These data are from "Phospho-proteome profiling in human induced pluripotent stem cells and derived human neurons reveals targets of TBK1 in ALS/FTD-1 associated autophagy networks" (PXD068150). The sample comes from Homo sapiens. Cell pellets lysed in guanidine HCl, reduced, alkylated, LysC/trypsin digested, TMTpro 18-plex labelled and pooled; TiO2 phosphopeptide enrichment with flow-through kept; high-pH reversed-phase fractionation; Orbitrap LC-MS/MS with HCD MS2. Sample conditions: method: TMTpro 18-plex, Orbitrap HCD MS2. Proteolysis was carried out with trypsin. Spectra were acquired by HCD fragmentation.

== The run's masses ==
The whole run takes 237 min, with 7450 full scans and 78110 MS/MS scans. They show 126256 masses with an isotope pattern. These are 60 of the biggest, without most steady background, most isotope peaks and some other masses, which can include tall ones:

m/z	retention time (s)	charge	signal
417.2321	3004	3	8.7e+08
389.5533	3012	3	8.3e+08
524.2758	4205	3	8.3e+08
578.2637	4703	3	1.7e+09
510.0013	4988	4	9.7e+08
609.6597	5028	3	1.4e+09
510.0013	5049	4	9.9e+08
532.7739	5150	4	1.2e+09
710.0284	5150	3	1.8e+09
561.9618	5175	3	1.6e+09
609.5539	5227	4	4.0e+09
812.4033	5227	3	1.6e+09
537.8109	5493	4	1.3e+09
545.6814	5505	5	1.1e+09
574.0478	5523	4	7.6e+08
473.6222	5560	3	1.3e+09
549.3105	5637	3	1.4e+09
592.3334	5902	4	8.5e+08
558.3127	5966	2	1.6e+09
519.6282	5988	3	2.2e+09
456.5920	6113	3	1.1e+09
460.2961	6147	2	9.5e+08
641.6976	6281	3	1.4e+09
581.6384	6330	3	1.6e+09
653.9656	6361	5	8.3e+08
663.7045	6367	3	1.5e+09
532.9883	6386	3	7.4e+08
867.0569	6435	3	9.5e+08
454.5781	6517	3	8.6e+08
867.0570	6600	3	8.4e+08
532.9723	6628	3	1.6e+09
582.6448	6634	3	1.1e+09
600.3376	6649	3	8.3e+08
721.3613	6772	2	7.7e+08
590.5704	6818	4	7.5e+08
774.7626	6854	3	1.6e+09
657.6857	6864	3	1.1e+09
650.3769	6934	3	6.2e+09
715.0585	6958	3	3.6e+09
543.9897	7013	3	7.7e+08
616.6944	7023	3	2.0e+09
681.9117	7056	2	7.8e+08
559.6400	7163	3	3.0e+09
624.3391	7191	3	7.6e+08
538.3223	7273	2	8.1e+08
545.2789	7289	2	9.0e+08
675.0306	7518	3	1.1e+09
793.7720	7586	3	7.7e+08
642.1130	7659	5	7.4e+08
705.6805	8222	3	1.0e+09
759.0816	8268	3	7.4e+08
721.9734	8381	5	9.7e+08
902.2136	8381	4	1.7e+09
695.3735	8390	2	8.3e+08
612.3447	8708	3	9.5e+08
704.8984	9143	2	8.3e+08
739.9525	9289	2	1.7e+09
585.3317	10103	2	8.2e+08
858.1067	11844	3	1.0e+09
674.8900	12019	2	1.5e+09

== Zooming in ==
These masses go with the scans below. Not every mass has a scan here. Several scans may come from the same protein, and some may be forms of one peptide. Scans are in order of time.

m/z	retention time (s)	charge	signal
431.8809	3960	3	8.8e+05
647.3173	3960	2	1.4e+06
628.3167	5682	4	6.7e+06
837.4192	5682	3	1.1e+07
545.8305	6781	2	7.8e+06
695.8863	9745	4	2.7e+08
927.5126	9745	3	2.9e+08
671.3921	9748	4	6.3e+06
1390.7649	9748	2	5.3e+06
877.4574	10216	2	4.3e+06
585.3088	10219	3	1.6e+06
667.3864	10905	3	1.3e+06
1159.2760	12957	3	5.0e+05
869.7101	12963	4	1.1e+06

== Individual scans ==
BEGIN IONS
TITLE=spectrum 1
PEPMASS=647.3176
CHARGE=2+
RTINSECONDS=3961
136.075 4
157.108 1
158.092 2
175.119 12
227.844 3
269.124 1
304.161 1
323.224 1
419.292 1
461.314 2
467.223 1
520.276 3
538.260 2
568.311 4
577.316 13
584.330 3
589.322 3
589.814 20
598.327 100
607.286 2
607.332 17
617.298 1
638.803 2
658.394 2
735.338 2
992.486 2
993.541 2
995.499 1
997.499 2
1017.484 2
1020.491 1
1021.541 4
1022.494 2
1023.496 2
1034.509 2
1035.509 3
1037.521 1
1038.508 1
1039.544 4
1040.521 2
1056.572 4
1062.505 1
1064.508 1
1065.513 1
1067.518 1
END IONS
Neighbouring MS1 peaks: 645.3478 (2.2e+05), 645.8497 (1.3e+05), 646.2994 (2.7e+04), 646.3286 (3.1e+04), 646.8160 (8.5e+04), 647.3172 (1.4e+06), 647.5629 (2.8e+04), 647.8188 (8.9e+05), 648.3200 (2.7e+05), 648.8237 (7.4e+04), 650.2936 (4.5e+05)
Matches:
1) [+304.2071]-RQS[+79.9663]AYER (prob. 0.95)
From: IQ motif and SEC7 domain-containing protein 1 (IQSEC1, Q6DN90)
Peak annotations: 136.075 [Y immonium] | 157.108 [y1-H2O] | 158.092 [y1-NH3] | 175.119 [y1] | 304.161 [y2] | 461.314 [b1] | 467.223 [y3] | 538.260 [y4] | 598.327 [precursor-H3PO4 2+] | 607.286 [y5-H3PO4] | 638.803 [precursor-NH3 2+] | 658.394 [b3-H3PO4] | 735.338 [y6-H3PO4] | 1021.541 [b6-H3PO4]

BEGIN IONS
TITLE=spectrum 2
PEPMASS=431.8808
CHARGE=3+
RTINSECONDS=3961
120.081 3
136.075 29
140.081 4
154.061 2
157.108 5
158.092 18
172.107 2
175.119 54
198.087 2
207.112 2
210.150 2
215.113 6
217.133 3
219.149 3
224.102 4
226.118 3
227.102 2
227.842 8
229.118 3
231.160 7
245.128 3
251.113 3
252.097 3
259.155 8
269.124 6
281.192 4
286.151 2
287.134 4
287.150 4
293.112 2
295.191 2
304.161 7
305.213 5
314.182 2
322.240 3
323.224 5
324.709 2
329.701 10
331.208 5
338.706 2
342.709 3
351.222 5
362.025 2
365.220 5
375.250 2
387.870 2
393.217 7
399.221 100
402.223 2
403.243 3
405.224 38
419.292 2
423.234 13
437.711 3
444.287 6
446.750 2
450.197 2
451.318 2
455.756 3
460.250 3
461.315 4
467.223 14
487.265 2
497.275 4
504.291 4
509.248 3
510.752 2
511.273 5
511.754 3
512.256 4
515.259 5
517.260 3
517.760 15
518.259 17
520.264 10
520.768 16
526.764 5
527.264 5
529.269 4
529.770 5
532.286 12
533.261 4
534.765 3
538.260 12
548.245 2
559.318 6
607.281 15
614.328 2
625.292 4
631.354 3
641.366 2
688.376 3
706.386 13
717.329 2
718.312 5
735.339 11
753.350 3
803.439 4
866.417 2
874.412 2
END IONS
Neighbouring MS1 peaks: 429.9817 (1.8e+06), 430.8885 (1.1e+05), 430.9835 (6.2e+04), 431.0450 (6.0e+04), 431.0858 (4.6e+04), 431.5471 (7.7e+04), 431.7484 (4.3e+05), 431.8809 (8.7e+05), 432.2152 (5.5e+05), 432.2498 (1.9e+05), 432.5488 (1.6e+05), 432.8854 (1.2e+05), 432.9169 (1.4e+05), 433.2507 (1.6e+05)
The same neutral mass as scan 1, in a different charge state and at about the same time. The peaks in common include scan 1's b1, y1, y2, y3 and y4.
Matches:
1) [+304.2071]-RQS[+79.9663]AYER (prob. 0.95)
From: IQ motif and SEC7 domain-containing protein 1 (IQSEC1, Q6DN90)
Peak annotations: 136.075 [Y immonium] | 157.108 [y1-H2O] | 158.092 [y1-NH3] | 175.119 [y1] | 231.160 [b1 2+] | 286.151 [y2-H2O] | 287.134 [y2-NH3] | 293.112 [internal-YE] | 295.191 [b2 2+] | 304.161 [y2] | 305.213 [whole tag] | 329.701 [b3-H3PO4 2+] | 365.220 [b4-H3PO4 2+] | 399.221 [precursor-H3PO4 3+] | 446.750 [b5-H3PO4 2+] | 450.197 [y3-NH3] | 461.315 [b1] | 467.223 [y3] | 511.273 [b6-H3PO4 2+] | 538.260 [y4] | 607.281 [y5-H3PO4] | 735.339 [y6-H3PO4]

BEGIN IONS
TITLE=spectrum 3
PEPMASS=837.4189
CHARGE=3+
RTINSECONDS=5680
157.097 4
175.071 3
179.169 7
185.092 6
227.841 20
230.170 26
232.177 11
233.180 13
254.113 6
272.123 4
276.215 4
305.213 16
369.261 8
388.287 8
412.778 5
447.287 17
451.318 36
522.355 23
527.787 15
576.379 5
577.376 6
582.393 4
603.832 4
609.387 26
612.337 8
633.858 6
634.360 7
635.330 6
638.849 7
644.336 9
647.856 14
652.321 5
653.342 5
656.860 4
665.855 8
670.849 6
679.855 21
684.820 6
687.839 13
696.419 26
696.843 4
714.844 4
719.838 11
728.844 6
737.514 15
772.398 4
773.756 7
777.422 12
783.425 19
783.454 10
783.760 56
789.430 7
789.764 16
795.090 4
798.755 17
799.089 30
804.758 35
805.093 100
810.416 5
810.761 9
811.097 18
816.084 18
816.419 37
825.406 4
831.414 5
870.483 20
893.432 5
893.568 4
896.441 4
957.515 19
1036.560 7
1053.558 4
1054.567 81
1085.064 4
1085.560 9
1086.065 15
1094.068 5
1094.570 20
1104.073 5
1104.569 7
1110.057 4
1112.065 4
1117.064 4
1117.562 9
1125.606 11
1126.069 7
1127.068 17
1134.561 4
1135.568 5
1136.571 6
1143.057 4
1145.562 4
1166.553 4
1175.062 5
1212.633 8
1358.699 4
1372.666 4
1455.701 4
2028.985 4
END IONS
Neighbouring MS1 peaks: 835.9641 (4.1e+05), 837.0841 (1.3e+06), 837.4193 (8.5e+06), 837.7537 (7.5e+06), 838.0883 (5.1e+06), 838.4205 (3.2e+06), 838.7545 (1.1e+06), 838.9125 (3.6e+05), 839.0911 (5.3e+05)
Matches:
1) [+304.2071]-K[+304.2071]SS[+79.9663]M[+15.9949]C[+57.0215]SAPSSSSSAK[+304.2071] (prob. 0.95)
From: Protein MTSS 2 (MTSS2, Q765P7)
Peak annotations: 254.113 [internal-PSS-H2O] | 272.123 [internal-PSS] | 305.213 [whole tag] | 369.261 [b1 2+] | 412.778 [b2 2+] | 447.287 [b3-H3PO4 2+] | 451.318 [y1] | 522.355 [y2] | 527.787 [y8 2+] | 609.387 [y3] | 644.336 [b6-H3PO4 2+] | 679.855 [b7-H3PO4 2+] | 696.419 [y4] | 719.838 [b7-H2O 2+] | 728.844 [b7 2+] | 737.514 [b1] | 783.454 [y5] | 804.758 [precursor-H3PO4 3+] | 816.084 [precursor-CH4SO 3+] | 816.419 [precursor-CH4SO 3+ 13C] | 831.414 [precursor-H2O 3+] | 870.483 [y6] | 893.568 [b3-H3PO4] | 957.515 [y7] | 1036.560 [y8-H2O] | 1054.567 [y8] | 1125.606 [y9] | 1212.633 [y10] | 1358.699 [b7-H3PO4] | 1372.666 [y11] | 1455.701 [y12-CH4SO]

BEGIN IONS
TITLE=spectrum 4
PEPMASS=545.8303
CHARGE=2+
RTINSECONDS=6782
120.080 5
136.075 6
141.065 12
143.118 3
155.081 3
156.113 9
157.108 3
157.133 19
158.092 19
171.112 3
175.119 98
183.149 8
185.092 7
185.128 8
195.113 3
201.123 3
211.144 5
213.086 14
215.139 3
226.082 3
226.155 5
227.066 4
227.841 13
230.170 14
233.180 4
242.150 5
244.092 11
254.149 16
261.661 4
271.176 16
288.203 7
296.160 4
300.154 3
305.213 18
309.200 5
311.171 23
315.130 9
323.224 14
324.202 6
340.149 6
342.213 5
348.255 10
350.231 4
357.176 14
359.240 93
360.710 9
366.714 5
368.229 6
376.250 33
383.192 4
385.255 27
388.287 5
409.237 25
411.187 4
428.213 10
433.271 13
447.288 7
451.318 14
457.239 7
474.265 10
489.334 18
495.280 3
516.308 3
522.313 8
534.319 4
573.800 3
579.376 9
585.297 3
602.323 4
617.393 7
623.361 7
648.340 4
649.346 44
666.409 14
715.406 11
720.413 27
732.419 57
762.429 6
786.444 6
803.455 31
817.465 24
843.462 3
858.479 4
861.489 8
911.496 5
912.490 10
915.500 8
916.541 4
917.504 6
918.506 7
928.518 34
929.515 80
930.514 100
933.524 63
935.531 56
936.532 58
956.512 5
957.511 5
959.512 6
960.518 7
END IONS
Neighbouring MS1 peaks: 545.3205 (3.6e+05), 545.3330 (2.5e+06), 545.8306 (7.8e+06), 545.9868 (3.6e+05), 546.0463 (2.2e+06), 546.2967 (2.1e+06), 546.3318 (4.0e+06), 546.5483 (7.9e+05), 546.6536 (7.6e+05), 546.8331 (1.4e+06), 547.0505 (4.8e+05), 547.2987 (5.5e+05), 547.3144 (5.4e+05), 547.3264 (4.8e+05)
Matches:
1) [+304.2071]-ALQDAIR (prob. 0.50)
2) [+304.2071]-ALQDALR (prob. 0.50)
I/L variants: identical fragment masses.
From: Pericentrin (PCNT, O95613) (or a close relative)
Peak annotations (top candidate): 157.108 [y1-H2O] | 158.092 [y1-NH3] | 175.119 [y1] | 271.176 [y2-NH3] | 288.203 [y2] | 300.154 [internal-DAI] | 305.213 [whole tag] | 315.130 [internal-QDA] | 342.213 [y3-NH3] | 348.255 [a1] | 357.176 [internal-LQD] | 359.240 [y3] | 376.250 [b1] | 428.213 [internal-LQDA] | 457.239 [y4-NH3] | 474.265 [y4] | 489.334 [b2] | 585.297 [y5-NH3] | 602.323 [y5] | 617.393 [b3] | 715.406 [y6] | 732.419 [b4] | 803.455 [b5] | 916.541 [b6]

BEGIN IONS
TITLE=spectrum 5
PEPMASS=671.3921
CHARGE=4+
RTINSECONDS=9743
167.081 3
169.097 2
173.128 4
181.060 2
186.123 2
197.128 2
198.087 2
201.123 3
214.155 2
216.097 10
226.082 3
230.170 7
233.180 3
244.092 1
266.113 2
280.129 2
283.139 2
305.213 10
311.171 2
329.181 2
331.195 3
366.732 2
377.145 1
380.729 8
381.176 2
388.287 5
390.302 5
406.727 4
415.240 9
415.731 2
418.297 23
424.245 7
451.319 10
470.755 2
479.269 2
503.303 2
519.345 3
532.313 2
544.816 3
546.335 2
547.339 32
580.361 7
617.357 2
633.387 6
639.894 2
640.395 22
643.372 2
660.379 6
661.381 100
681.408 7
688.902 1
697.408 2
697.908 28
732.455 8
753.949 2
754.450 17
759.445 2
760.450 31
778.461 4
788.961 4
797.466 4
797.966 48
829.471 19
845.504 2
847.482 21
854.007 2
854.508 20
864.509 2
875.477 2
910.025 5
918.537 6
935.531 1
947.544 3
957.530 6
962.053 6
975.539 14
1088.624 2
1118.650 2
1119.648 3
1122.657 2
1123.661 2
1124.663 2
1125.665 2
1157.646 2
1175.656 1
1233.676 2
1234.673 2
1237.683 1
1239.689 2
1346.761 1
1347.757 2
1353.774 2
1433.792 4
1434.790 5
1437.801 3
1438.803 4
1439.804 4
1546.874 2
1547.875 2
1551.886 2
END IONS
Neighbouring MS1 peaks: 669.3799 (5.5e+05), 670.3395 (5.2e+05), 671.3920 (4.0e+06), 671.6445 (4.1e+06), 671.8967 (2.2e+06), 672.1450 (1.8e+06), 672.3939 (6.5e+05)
Matches: unknown

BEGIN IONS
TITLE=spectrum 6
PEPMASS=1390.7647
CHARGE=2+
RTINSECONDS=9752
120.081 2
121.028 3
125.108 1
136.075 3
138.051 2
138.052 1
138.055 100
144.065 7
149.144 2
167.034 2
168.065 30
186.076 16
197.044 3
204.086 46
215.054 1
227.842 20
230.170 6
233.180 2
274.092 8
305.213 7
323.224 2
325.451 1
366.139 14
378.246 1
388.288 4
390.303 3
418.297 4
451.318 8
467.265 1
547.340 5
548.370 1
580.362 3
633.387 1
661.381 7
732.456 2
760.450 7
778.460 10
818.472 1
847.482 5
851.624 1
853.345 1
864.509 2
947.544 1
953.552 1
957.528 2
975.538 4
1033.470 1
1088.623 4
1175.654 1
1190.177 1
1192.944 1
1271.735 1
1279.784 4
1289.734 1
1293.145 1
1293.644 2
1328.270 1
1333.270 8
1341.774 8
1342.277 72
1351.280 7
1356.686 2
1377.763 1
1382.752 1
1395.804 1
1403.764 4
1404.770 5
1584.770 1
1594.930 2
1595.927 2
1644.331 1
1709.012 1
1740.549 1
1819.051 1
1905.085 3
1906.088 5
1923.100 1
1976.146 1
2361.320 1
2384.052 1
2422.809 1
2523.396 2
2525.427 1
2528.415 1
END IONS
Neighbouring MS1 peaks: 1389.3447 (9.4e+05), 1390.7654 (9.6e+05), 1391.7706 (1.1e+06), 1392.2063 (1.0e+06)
Matches:
1) [+304.2071]-LENVSQLSLDK[+304.2071]S[+79.9663]PTEK[+304.2071] (prob. 0.99)
From: Poly(ADP-ribose) glycohydrolase (PARG, Q86W56)
Peak annotations: 305.213 [whole tag] | 390.303 [a1] | 418.297 [b1] | 451.318 [y1] | 547.340 [b2] | 580.362 [y2] | 633.387 [a3] | 661.381 [b3] | 732.456 [a4] | 760.450 [b4] | 778.460 [y4] | 847.482 [b5] | 947.544 [a6] | 957.528 [b6-H2O] | 975.538 [b6] | 1088.623 [b7] | 1175.654 [b8] | 1279.784 [y6-H3PO4] | 1341.774 [precursor-H3PO4 2+] | 1377.763 [y6] | 1403.764 [b10] | 1404.770 [b10 13C] | 1594.930 [y9-H3PO4] | 1595.927 [y9-H3PO4 13C] | 1819.051 [b11-NH3] | 1905.085 [b12-H3PO4] | 1906.088 [b12-H3PO4 13C] | 1923.100 [y12-H3PO4]

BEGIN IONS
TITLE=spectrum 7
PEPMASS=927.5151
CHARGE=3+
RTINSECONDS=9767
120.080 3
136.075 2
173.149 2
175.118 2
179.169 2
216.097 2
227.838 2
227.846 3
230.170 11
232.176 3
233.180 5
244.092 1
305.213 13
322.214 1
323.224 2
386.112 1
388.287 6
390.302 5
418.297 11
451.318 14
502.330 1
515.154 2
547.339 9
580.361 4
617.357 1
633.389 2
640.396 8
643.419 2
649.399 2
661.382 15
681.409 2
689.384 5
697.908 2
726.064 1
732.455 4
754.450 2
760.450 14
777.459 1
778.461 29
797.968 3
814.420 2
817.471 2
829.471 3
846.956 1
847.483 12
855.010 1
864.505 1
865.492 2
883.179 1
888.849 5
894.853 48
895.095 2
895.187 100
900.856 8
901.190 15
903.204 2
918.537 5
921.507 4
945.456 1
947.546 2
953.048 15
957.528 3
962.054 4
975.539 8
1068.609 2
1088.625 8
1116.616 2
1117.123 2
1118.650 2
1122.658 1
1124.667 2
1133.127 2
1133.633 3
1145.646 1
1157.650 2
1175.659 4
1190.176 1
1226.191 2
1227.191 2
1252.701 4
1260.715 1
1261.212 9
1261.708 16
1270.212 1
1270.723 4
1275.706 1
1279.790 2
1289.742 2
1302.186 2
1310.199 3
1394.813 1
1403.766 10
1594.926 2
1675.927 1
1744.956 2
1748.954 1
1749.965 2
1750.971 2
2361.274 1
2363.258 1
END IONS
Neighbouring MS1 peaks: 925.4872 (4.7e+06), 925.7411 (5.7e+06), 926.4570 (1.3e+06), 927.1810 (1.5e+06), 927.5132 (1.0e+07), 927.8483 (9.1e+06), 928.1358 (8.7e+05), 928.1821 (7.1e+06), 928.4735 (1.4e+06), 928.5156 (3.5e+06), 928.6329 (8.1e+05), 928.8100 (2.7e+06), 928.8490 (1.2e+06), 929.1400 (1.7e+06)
The same neutral mass as scan 6, at another charge and at about the same time. Recurring here: that scan's b5, b6, b7, b8, b10, y1, y2 and y4.
Matches:
1) [+304.2071]-LENVSQLSLDK[+304.2071]S[+79.9663]PTEK[+304.2071] (prob. 0.99)
From: Poly(ADP-ribose) glycohydrolase (PARG, Q86W56)
Peak annotations: 216.097 [internal-SQ] | 244.092 [internal-EN] | 305.213 [whole tag] | 390.302 [a1] | 418.297 [b1] | 451.318 [y1] | 547.339 [b2] | 580.361 [y2] | 633.389 [a3] | 640.396 [y6-H3PO4 2+] | 661.382 [b3] | 681.409 [y3] | 689.384 [y6 2+] | 697.908 [y7-H3PO4 2+] | 732.455 [a4] | 754.450 [y8-H3PO4 2+] | 760.450 [b4] | 778.461 [y4] | 797.968 [y9-H3PO4 2+] | 829.471 [b5-H2O] | 846.956 [y9 2+] | 847.483 [b5] | 894.853 [precursor-H3PO4 3+] | 895.187 [precursor-H3PO4 3+ 13C] | 918.537 [b11 2+] | 921.507 [precursor-H2O 3+] | 945.456 [y5] | 947.546 [a6] | 953.048 [b12-H3PO4 2+] | 957.528 [b6-H2O] | 962.054 [y12-H3PO4 2+] | 975.539 [b6] | 1068.609 [y14-H3PO4 2+] | 1088.625 [b7] | 1116.616 [b15-H3PO4 2+] | 1117.123 [b15-H3PO4 2+ 13C] | 1133.127 [y15-H3PO4 2+] | 1133.633 [y15-H3PO4 2+ 13C] | 1157.650 [b8-H2O] | 1175.659 [b8] | 1270.723 [b9-H2O] | 1279.790 [y6-H3PO4] | 1394.813 [y7-H3PO4] | 1403.766 [b10] | 1594.926 [y9-H3PO4]

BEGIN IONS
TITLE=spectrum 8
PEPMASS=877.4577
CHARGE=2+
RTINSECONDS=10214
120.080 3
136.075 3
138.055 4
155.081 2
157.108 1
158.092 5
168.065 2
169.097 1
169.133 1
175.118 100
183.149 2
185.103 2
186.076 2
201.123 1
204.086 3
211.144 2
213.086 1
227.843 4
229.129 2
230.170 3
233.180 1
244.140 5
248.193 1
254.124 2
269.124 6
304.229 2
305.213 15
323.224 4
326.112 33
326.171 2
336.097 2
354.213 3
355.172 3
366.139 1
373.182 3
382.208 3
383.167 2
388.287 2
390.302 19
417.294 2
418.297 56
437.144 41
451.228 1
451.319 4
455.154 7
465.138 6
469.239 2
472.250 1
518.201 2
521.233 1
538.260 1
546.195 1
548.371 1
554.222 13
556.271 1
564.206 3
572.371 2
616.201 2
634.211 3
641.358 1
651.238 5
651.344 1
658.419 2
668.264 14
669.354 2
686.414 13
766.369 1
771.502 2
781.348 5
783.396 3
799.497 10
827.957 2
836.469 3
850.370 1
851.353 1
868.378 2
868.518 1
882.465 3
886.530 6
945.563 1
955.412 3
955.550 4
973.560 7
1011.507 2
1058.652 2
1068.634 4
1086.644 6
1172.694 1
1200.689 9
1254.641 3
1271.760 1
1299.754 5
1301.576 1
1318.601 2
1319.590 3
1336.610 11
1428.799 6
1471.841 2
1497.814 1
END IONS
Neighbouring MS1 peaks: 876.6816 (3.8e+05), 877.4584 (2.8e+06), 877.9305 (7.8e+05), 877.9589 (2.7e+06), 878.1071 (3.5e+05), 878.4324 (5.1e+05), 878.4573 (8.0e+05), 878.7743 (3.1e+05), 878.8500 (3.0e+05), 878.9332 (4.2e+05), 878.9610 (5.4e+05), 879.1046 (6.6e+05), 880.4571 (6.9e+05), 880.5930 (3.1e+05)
Matches:
1) [+304.2071]-LPGNISSLNVEC[+47.9847]R (prob. 0.90)
From: Poly(ADP-ribose) glycohydrolase (PARG, Q86W56)
Peak annotations: 155.081 [internal-PG] | 157.108 [y1-H2O] | 158.092 [y1-NH3] | 175.118 [y1] | 201.123 [internal-IS] | 269.124 [internal-PGN] | 305.213 [whole tag] | 326.112 [y2] | 382.208 [internal-PGNI] | 390.302 [a1] | 418.297 [b1] | 437.144 [y3-H2O] | 455.154 [y3] | 469.239 [internal-PGNIS] | 554.222 [y4] | 556.271 [internal-PGNISS] | 572.371 [b3] | 651.238 [y5-NH3] | 658.419 [a4] | 668.264 [y5] | 686.414 [b4] | 771.502 [a5] | 781.348 [y6] | 799.497 [b5] | 850.370 [y7-H2O] | 851.353 [y7-NH3] | 868.378 [y7] | 868.518 [b6-H2O] | 886.530 [b6] | 945.563 [a7] | 955.412 [y8] | 955.550 [b7-H2O] | 973.560 [b7] | 1058.652 [a8] | 1068.634 [b8-H2O] | 1086.644 [b8] | 1172.694 [a9] | 1200.689 [b9] | 1271.760 [a10] | 1299.754 [b10] | 1318.601 [y12-H2O] | 1319.590 [y12-NH3] | 1336.610 [y12] | 1428.799 [b11]

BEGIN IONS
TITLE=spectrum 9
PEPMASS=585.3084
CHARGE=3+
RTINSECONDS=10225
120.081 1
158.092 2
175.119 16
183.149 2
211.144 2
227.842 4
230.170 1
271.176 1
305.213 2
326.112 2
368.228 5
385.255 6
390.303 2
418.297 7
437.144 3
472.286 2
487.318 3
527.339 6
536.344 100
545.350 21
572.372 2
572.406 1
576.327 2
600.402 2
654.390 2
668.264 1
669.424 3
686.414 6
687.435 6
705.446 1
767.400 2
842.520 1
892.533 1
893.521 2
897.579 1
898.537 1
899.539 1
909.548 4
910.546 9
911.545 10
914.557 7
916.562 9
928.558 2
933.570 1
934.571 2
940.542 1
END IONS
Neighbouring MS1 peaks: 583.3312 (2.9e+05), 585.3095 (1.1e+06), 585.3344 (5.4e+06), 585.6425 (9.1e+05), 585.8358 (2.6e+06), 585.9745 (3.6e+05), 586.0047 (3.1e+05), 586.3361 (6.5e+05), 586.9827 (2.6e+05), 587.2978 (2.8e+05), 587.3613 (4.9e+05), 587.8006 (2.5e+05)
The same neutral mass as scan 8, at another charge and at about the same time. The peaks in common include scan 8's b1, b3, b4, y1, y2 and y5.
Matches:
1) [+304.2071]-LPGNISSLNVEC[+47.9847]R (prob. 0.90)
From: Poly(ADP-ribose) glycohydrolase (PARG, Q86W56)
Peak annotations: 158.092 [y1-NH3] | 175.119 [y1] | 305.213 [whole tag] | 326.112 [y2] | 390.303 [a1] | 418.297 [b1] | 437.144 [y3-H2O] | 572.372 [b3] | 668.264 [y5] | 686.414 [b4]

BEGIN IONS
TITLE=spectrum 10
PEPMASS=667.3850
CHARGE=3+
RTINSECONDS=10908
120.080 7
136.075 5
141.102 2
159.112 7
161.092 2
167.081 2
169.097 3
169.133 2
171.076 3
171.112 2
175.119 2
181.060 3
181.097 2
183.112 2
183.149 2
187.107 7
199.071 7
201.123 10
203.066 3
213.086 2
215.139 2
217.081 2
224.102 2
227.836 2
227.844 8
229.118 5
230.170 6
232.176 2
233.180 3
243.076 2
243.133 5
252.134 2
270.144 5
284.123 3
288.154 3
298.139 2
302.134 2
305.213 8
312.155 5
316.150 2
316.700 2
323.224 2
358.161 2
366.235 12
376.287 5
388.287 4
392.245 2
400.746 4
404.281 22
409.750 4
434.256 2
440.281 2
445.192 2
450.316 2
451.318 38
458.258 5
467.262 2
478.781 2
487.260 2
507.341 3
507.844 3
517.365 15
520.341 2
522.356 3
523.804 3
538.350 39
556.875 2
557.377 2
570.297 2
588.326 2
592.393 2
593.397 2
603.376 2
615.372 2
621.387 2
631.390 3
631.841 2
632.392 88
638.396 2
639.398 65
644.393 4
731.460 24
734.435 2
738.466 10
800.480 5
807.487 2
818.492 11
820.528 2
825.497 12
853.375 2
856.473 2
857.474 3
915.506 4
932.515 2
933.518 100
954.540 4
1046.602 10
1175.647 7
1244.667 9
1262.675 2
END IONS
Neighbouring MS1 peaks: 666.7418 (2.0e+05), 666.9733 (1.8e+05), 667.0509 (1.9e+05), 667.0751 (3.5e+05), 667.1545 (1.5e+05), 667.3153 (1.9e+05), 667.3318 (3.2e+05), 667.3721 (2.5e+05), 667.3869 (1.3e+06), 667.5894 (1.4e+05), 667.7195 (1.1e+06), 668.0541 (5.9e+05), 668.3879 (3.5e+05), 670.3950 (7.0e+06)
Matches:
1) [+304.2071]-VLDVSDLESVTSK[+304.2071] (prob. 0.99)
From: Protein phosphatase Slingshot homolog 3 (SSH3, Q8TE77)
Peak annotations: 159.112 [internal-VS-CO] | 169.097 [internal-VS-H2O] | 183.112 [internal-VT-H2O] | 187.107 [internal-VS] | 199.071 [internal-ES-H2O] | 201.123 [internal-VT] | 203.066 [internal-SD] | 215.139 [internal-LE-CO] | 217.081 [internal-ES] | 229.118 [internal-LD] | 243.133 [internal-LE] | 270.144 [internal-SVT-H2O] | 284.123 [internal-DVS-H2O] | 288.154 [internal-SVT] | 298.139 [internal-SDL-H2O] | 302.134 [internal-DVS] | 305.213 [whole tag] | 316.150 [internal-SDL] | 358.161 [internal-DLE] | 376.287 [a1] | 404.281 [b1] | 445.192 [internal-SDLE] | 451.318 [y1] | 517.365 [b2] | 520.341 [y2-H2O] | 538.350 [y2] | 621.387 [y3-H2O] | 632.392 [b3] | 639.398 [y3] | 731.460 [b4] | 738.466 [y4] | 800.480 [b5-H2O] | 807.487 [y5-H2O] | 818.492 [b5] | 825.497 [y5] | 915.506 [b6-H2O] | 933.518 [b6] | 954.540 [y6] | 1046.602 [b7] | 1175.647 [b8] | 1244.667 [b9-H2O] | 1262.675 [b9]

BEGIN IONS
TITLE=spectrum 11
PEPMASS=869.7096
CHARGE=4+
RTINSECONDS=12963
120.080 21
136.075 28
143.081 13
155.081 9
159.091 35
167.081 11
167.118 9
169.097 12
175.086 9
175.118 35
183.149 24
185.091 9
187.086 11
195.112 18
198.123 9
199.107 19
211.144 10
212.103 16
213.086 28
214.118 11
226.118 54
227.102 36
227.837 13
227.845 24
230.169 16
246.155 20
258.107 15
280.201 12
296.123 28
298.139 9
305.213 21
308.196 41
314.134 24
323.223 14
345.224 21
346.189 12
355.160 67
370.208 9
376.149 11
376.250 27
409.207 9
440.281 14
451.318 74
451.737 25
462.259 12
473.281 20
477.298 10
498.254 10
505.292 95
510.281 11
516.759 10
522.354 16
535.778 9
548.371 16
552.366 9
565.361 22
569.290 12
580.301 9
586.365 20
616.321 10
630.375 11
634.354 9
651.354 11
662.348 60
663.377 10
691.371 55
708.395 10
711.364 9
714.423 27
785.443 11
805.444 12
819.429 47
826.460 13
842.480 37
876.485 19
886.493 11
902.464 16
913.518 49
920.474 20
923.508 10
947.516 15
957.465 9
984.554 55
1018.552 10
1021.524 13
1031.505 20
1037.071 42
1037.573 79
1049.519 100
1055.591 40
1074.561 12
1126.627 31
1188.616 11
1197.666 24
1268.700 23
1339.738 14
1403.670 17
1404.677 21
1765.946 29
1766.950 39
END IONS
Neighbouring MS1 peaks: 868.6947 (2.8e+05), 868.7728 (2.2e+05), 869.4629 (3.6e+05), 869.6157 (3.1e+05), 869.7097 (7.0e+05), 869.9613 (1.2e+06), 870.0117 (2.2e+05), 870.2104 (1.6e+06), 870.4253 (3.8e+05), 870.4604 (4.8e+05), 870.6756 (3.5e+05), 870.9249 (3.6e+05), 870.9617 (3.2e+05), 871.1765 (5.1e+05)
Matches:
1) [+304.2071]-AEWQTEPQEPPIPESLAAAAAAAQQLQVAR (prob. 0.99)
From: Zinc finger C4H2 domain-containing protein (ZC4H2, Q9NQZ6)
Peak annotations: 143.081 [internal-AA] | 159.091 [W immonium] | 167.118 [internal-PP-CO] | 175.118 [y1] | 183.149 [internal-PI-CO] | 195.112 [internal-PP] | 198.123 [internal-PQ-CO] | 199.107 [internal-EP-CO] | 211.144 [internal-PI] | 214.118 [internal-AAA] | 226.118 [internal-PQ] | 227.102 [internal-EP] | 246.155 [y2] | 258.107 [internal-QE] | 296.123 [internal-PES-H2O] | 305.213 [whole tag] | 308.196 [internal-PPI] | 314.134 [internal-PES] | 345.224 [y3] | 355.160 [internal-EPQ] | 370.208 [internal-QQL] | 376.250 [b1] | 473.281 [y4] | 477.298 [a2] | 498.254 [internal-PESLA] | 505.292 [b2] | 569.290 [internal-PESLAA] | 586.365 [y5] | 662.348 [internal-PQEPPI] | 663.377 [a3] | 691.371 [b3] | 714.423 [y6] | 819.429 [b4] | 842.480 [y7] | 902.464 [b5-H2O] | 913.518 [y8] | 920.474 [b5] | 984.554 [y9] | 1021.524 [a6] | 1031.505 [b6-H2O] | 1037.071 [y21 2+] | 1037.573 [y21 2+ 13C] | 1049.519 [b6] | 1055.591 [y10] | 1126.627 [y11] | 1197.666 [y12] | 1268.700 [y13] | 1339.738 [y14] | 1403.670 [b9] | 1404.677 [b9 13C] | 1765.946 [y18] | 1766.950 [y18 13C]

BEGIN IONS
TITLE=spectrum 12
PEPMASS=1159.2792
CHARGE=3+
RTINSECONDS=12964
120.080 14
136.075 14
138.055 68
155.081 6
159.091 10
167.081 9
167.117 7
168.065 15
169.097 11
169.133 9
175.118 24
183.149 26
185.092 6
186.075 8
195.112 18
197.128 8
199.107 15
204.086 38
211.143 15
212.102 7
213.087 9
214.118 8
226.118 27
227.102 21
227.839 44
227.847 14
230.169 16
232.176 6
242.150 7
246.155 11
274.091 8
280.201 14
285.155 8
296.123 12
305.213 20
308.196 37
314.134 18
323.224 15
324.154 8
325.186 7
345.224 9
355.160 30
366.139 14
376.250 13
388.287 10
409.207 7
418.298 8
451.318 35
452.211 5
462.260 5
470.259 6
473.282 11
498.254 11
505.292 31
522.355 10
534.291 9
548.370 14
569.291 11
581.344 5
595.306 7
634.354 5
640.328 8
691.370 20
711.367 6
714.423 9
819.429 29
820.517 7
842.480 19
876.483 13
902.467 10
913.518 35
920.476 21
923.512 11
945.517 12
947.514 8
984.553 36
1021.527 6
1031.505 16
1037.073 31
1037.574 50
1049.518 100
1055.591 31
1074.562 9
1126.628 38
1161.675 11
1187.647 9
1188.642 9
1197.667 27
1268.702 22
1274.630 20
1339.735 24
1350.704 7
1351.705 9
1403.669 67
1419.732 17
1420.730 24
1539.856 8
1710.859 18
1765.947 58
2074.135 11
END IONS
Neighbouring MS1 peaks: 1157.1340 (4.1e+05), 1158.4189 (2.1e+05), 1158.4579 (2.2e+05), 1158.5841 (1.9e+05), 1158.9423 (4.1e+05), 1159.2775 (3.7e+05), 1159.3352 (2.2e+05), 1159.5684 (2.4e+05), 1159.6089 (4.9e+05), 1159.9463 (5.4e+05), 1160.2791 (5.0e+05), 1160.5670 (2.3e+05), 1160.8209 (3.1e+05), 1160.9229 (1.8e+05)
Same neutral mass as scan 11, in a different charge state and at about the same time. Recurring here: scan 11's y9, y10, y11, y12, y13, y14, y18 and y21 2+.
Matches:
1) [+304.2071]-AEWQTEPQEPPIPESLAAAAAAAQQLQVAR (prob. 0.99)
From: Zinc finger C4H2 domain-containing protein (ZC4H2, Q9NQZ6)
Peak annotations: 159.091 [W immonium] | 167.117 [internal-PP-CO] | 175.118 [y1] | 183.149 [internal-PI-CO] | 195.112 [internal-PP] | 199.107 [internal-EP-CO] | 211.143 [internal-PI] | 214.118 [internal-AAA] | 226.118 [internal-PQ] | 227.102 [internal-EP] | 242.150 [internal-QL] | 246.155 [y2] | 285.155 [internal-AAAA] | 296.123 [internal-PES-H2O] | 305.213 [whole tag] | 308.196 [internal-PPI] | 314.134 [internal-PES] | 324.154 [internal-EPP] | 345.224 [y3] | 355.160 [internal-EPQ] | 376.250 [b1] | 452.211 [internal-PQEP] | 473.282 [y4] | 498.254 [internal-PESLA] | 505.292 [b2] | 534.291 [internal-PPIPE] | 569.291 [internal-PESLAA] | 691.370 [b3] | 714.423 [y6] | 819.429 [b4] | 842.480 [y7] | 902.467 [b5-H2O] | 913.518 [y8] | 920.476 [b5] | 984.553 [y9] | 1021.527 [a6] | 1031.505 [b6-H2O] | 1037.073 [y21 2+] | 1037.574 [y21 2+ 13C] | 1049.518 [b6] | 1055.591 [y10] | 1126.628 [y11] | 1197.667 [y12] | 1268.702 [y13] | 1274.630 [b8] | 1339.735 [y14] | 1403.669 [b9] | 1539.856 [y16] | 1710.859 [b12] | 1765.947 [y18]

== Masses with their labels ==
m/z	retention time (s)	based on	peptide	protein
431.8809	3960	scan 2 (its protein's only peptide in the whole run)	[+304.2071]-RQS[+79.9663]AYER	IQSEC1 (rests on one peptide)
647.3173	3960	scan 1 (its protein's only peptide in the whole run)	[+304.2071]-RQS[+79.9663]AYER	IQSEC1 (rests on one peptide)
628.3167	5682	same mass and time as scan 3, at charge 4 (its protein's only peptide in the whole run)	[+304.2071]-K[+304.2071]SS[+79.9663]M[+15.9949]C[+57.0215]SAPSSSSSAK[+304.2071]	MTSS2 (rests on one peptide)
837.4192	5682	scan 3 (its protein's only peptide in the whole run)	[+304.2071]-K[+304.2071]SS[+79.9663]M[+15.9949]C[+57.0215]SAPSSSSSAK[+304.2071]	MTSS2 (rests on one peptide)
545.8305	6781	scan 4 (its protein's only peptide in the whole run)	[+304.2071]-ALQDAIR (I or L uncertain)	PCNT (or a close relative) (rests on one peptide)
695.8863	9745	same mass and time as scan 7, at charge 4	[+304.2071]-LENVSQLSLDK[+304.2071]S[+79.9663]PTEK[+304.2071]	PARG
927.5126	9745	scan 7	[+304.2071]-LENVSQLSLDK[+304.2071]S[+79.9663]PTEK[+304.2071]	PARG
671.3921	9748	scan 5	unknown	-
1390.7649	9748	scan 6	[+304.2071]-LENVSQLSLDK[+304.2071]S[+79.9663]PTEK[+304.2071]	PARG
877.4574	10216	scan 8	[+304.2071]-LPGNISSLNVEC[+47.9847]R	PARG
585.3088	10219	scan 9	[+304.2071]-LPGNISSLNVEC[+47.9847]R	PARG
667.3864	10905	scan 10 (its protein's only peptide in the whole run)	[+304.2071]-VLDVSDLESVTSK[+304.2071]	SSH3 (rests on one peptide)
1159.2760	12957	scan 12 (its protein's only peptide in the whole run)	[+304.2071]-AEWQTEPQEPPIPESLAAAAAAAQQLQVAR	ZC4H2 (rests on one peptide)
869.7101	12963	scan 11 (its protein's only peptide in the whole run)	[+304.2071]-AEWQTEPQEPPIPESLAAAAAAAQQLQVAR	ZC4H2 (rests on one peptide)

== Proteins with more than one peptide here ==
- Scans 6, 7, 8 and 9: 2 peptides of Poly(ADP-ribose) glycohydrolase (PARG, Q86W56). These scans cover residues 126-141 and 386-398 of its 976 residues.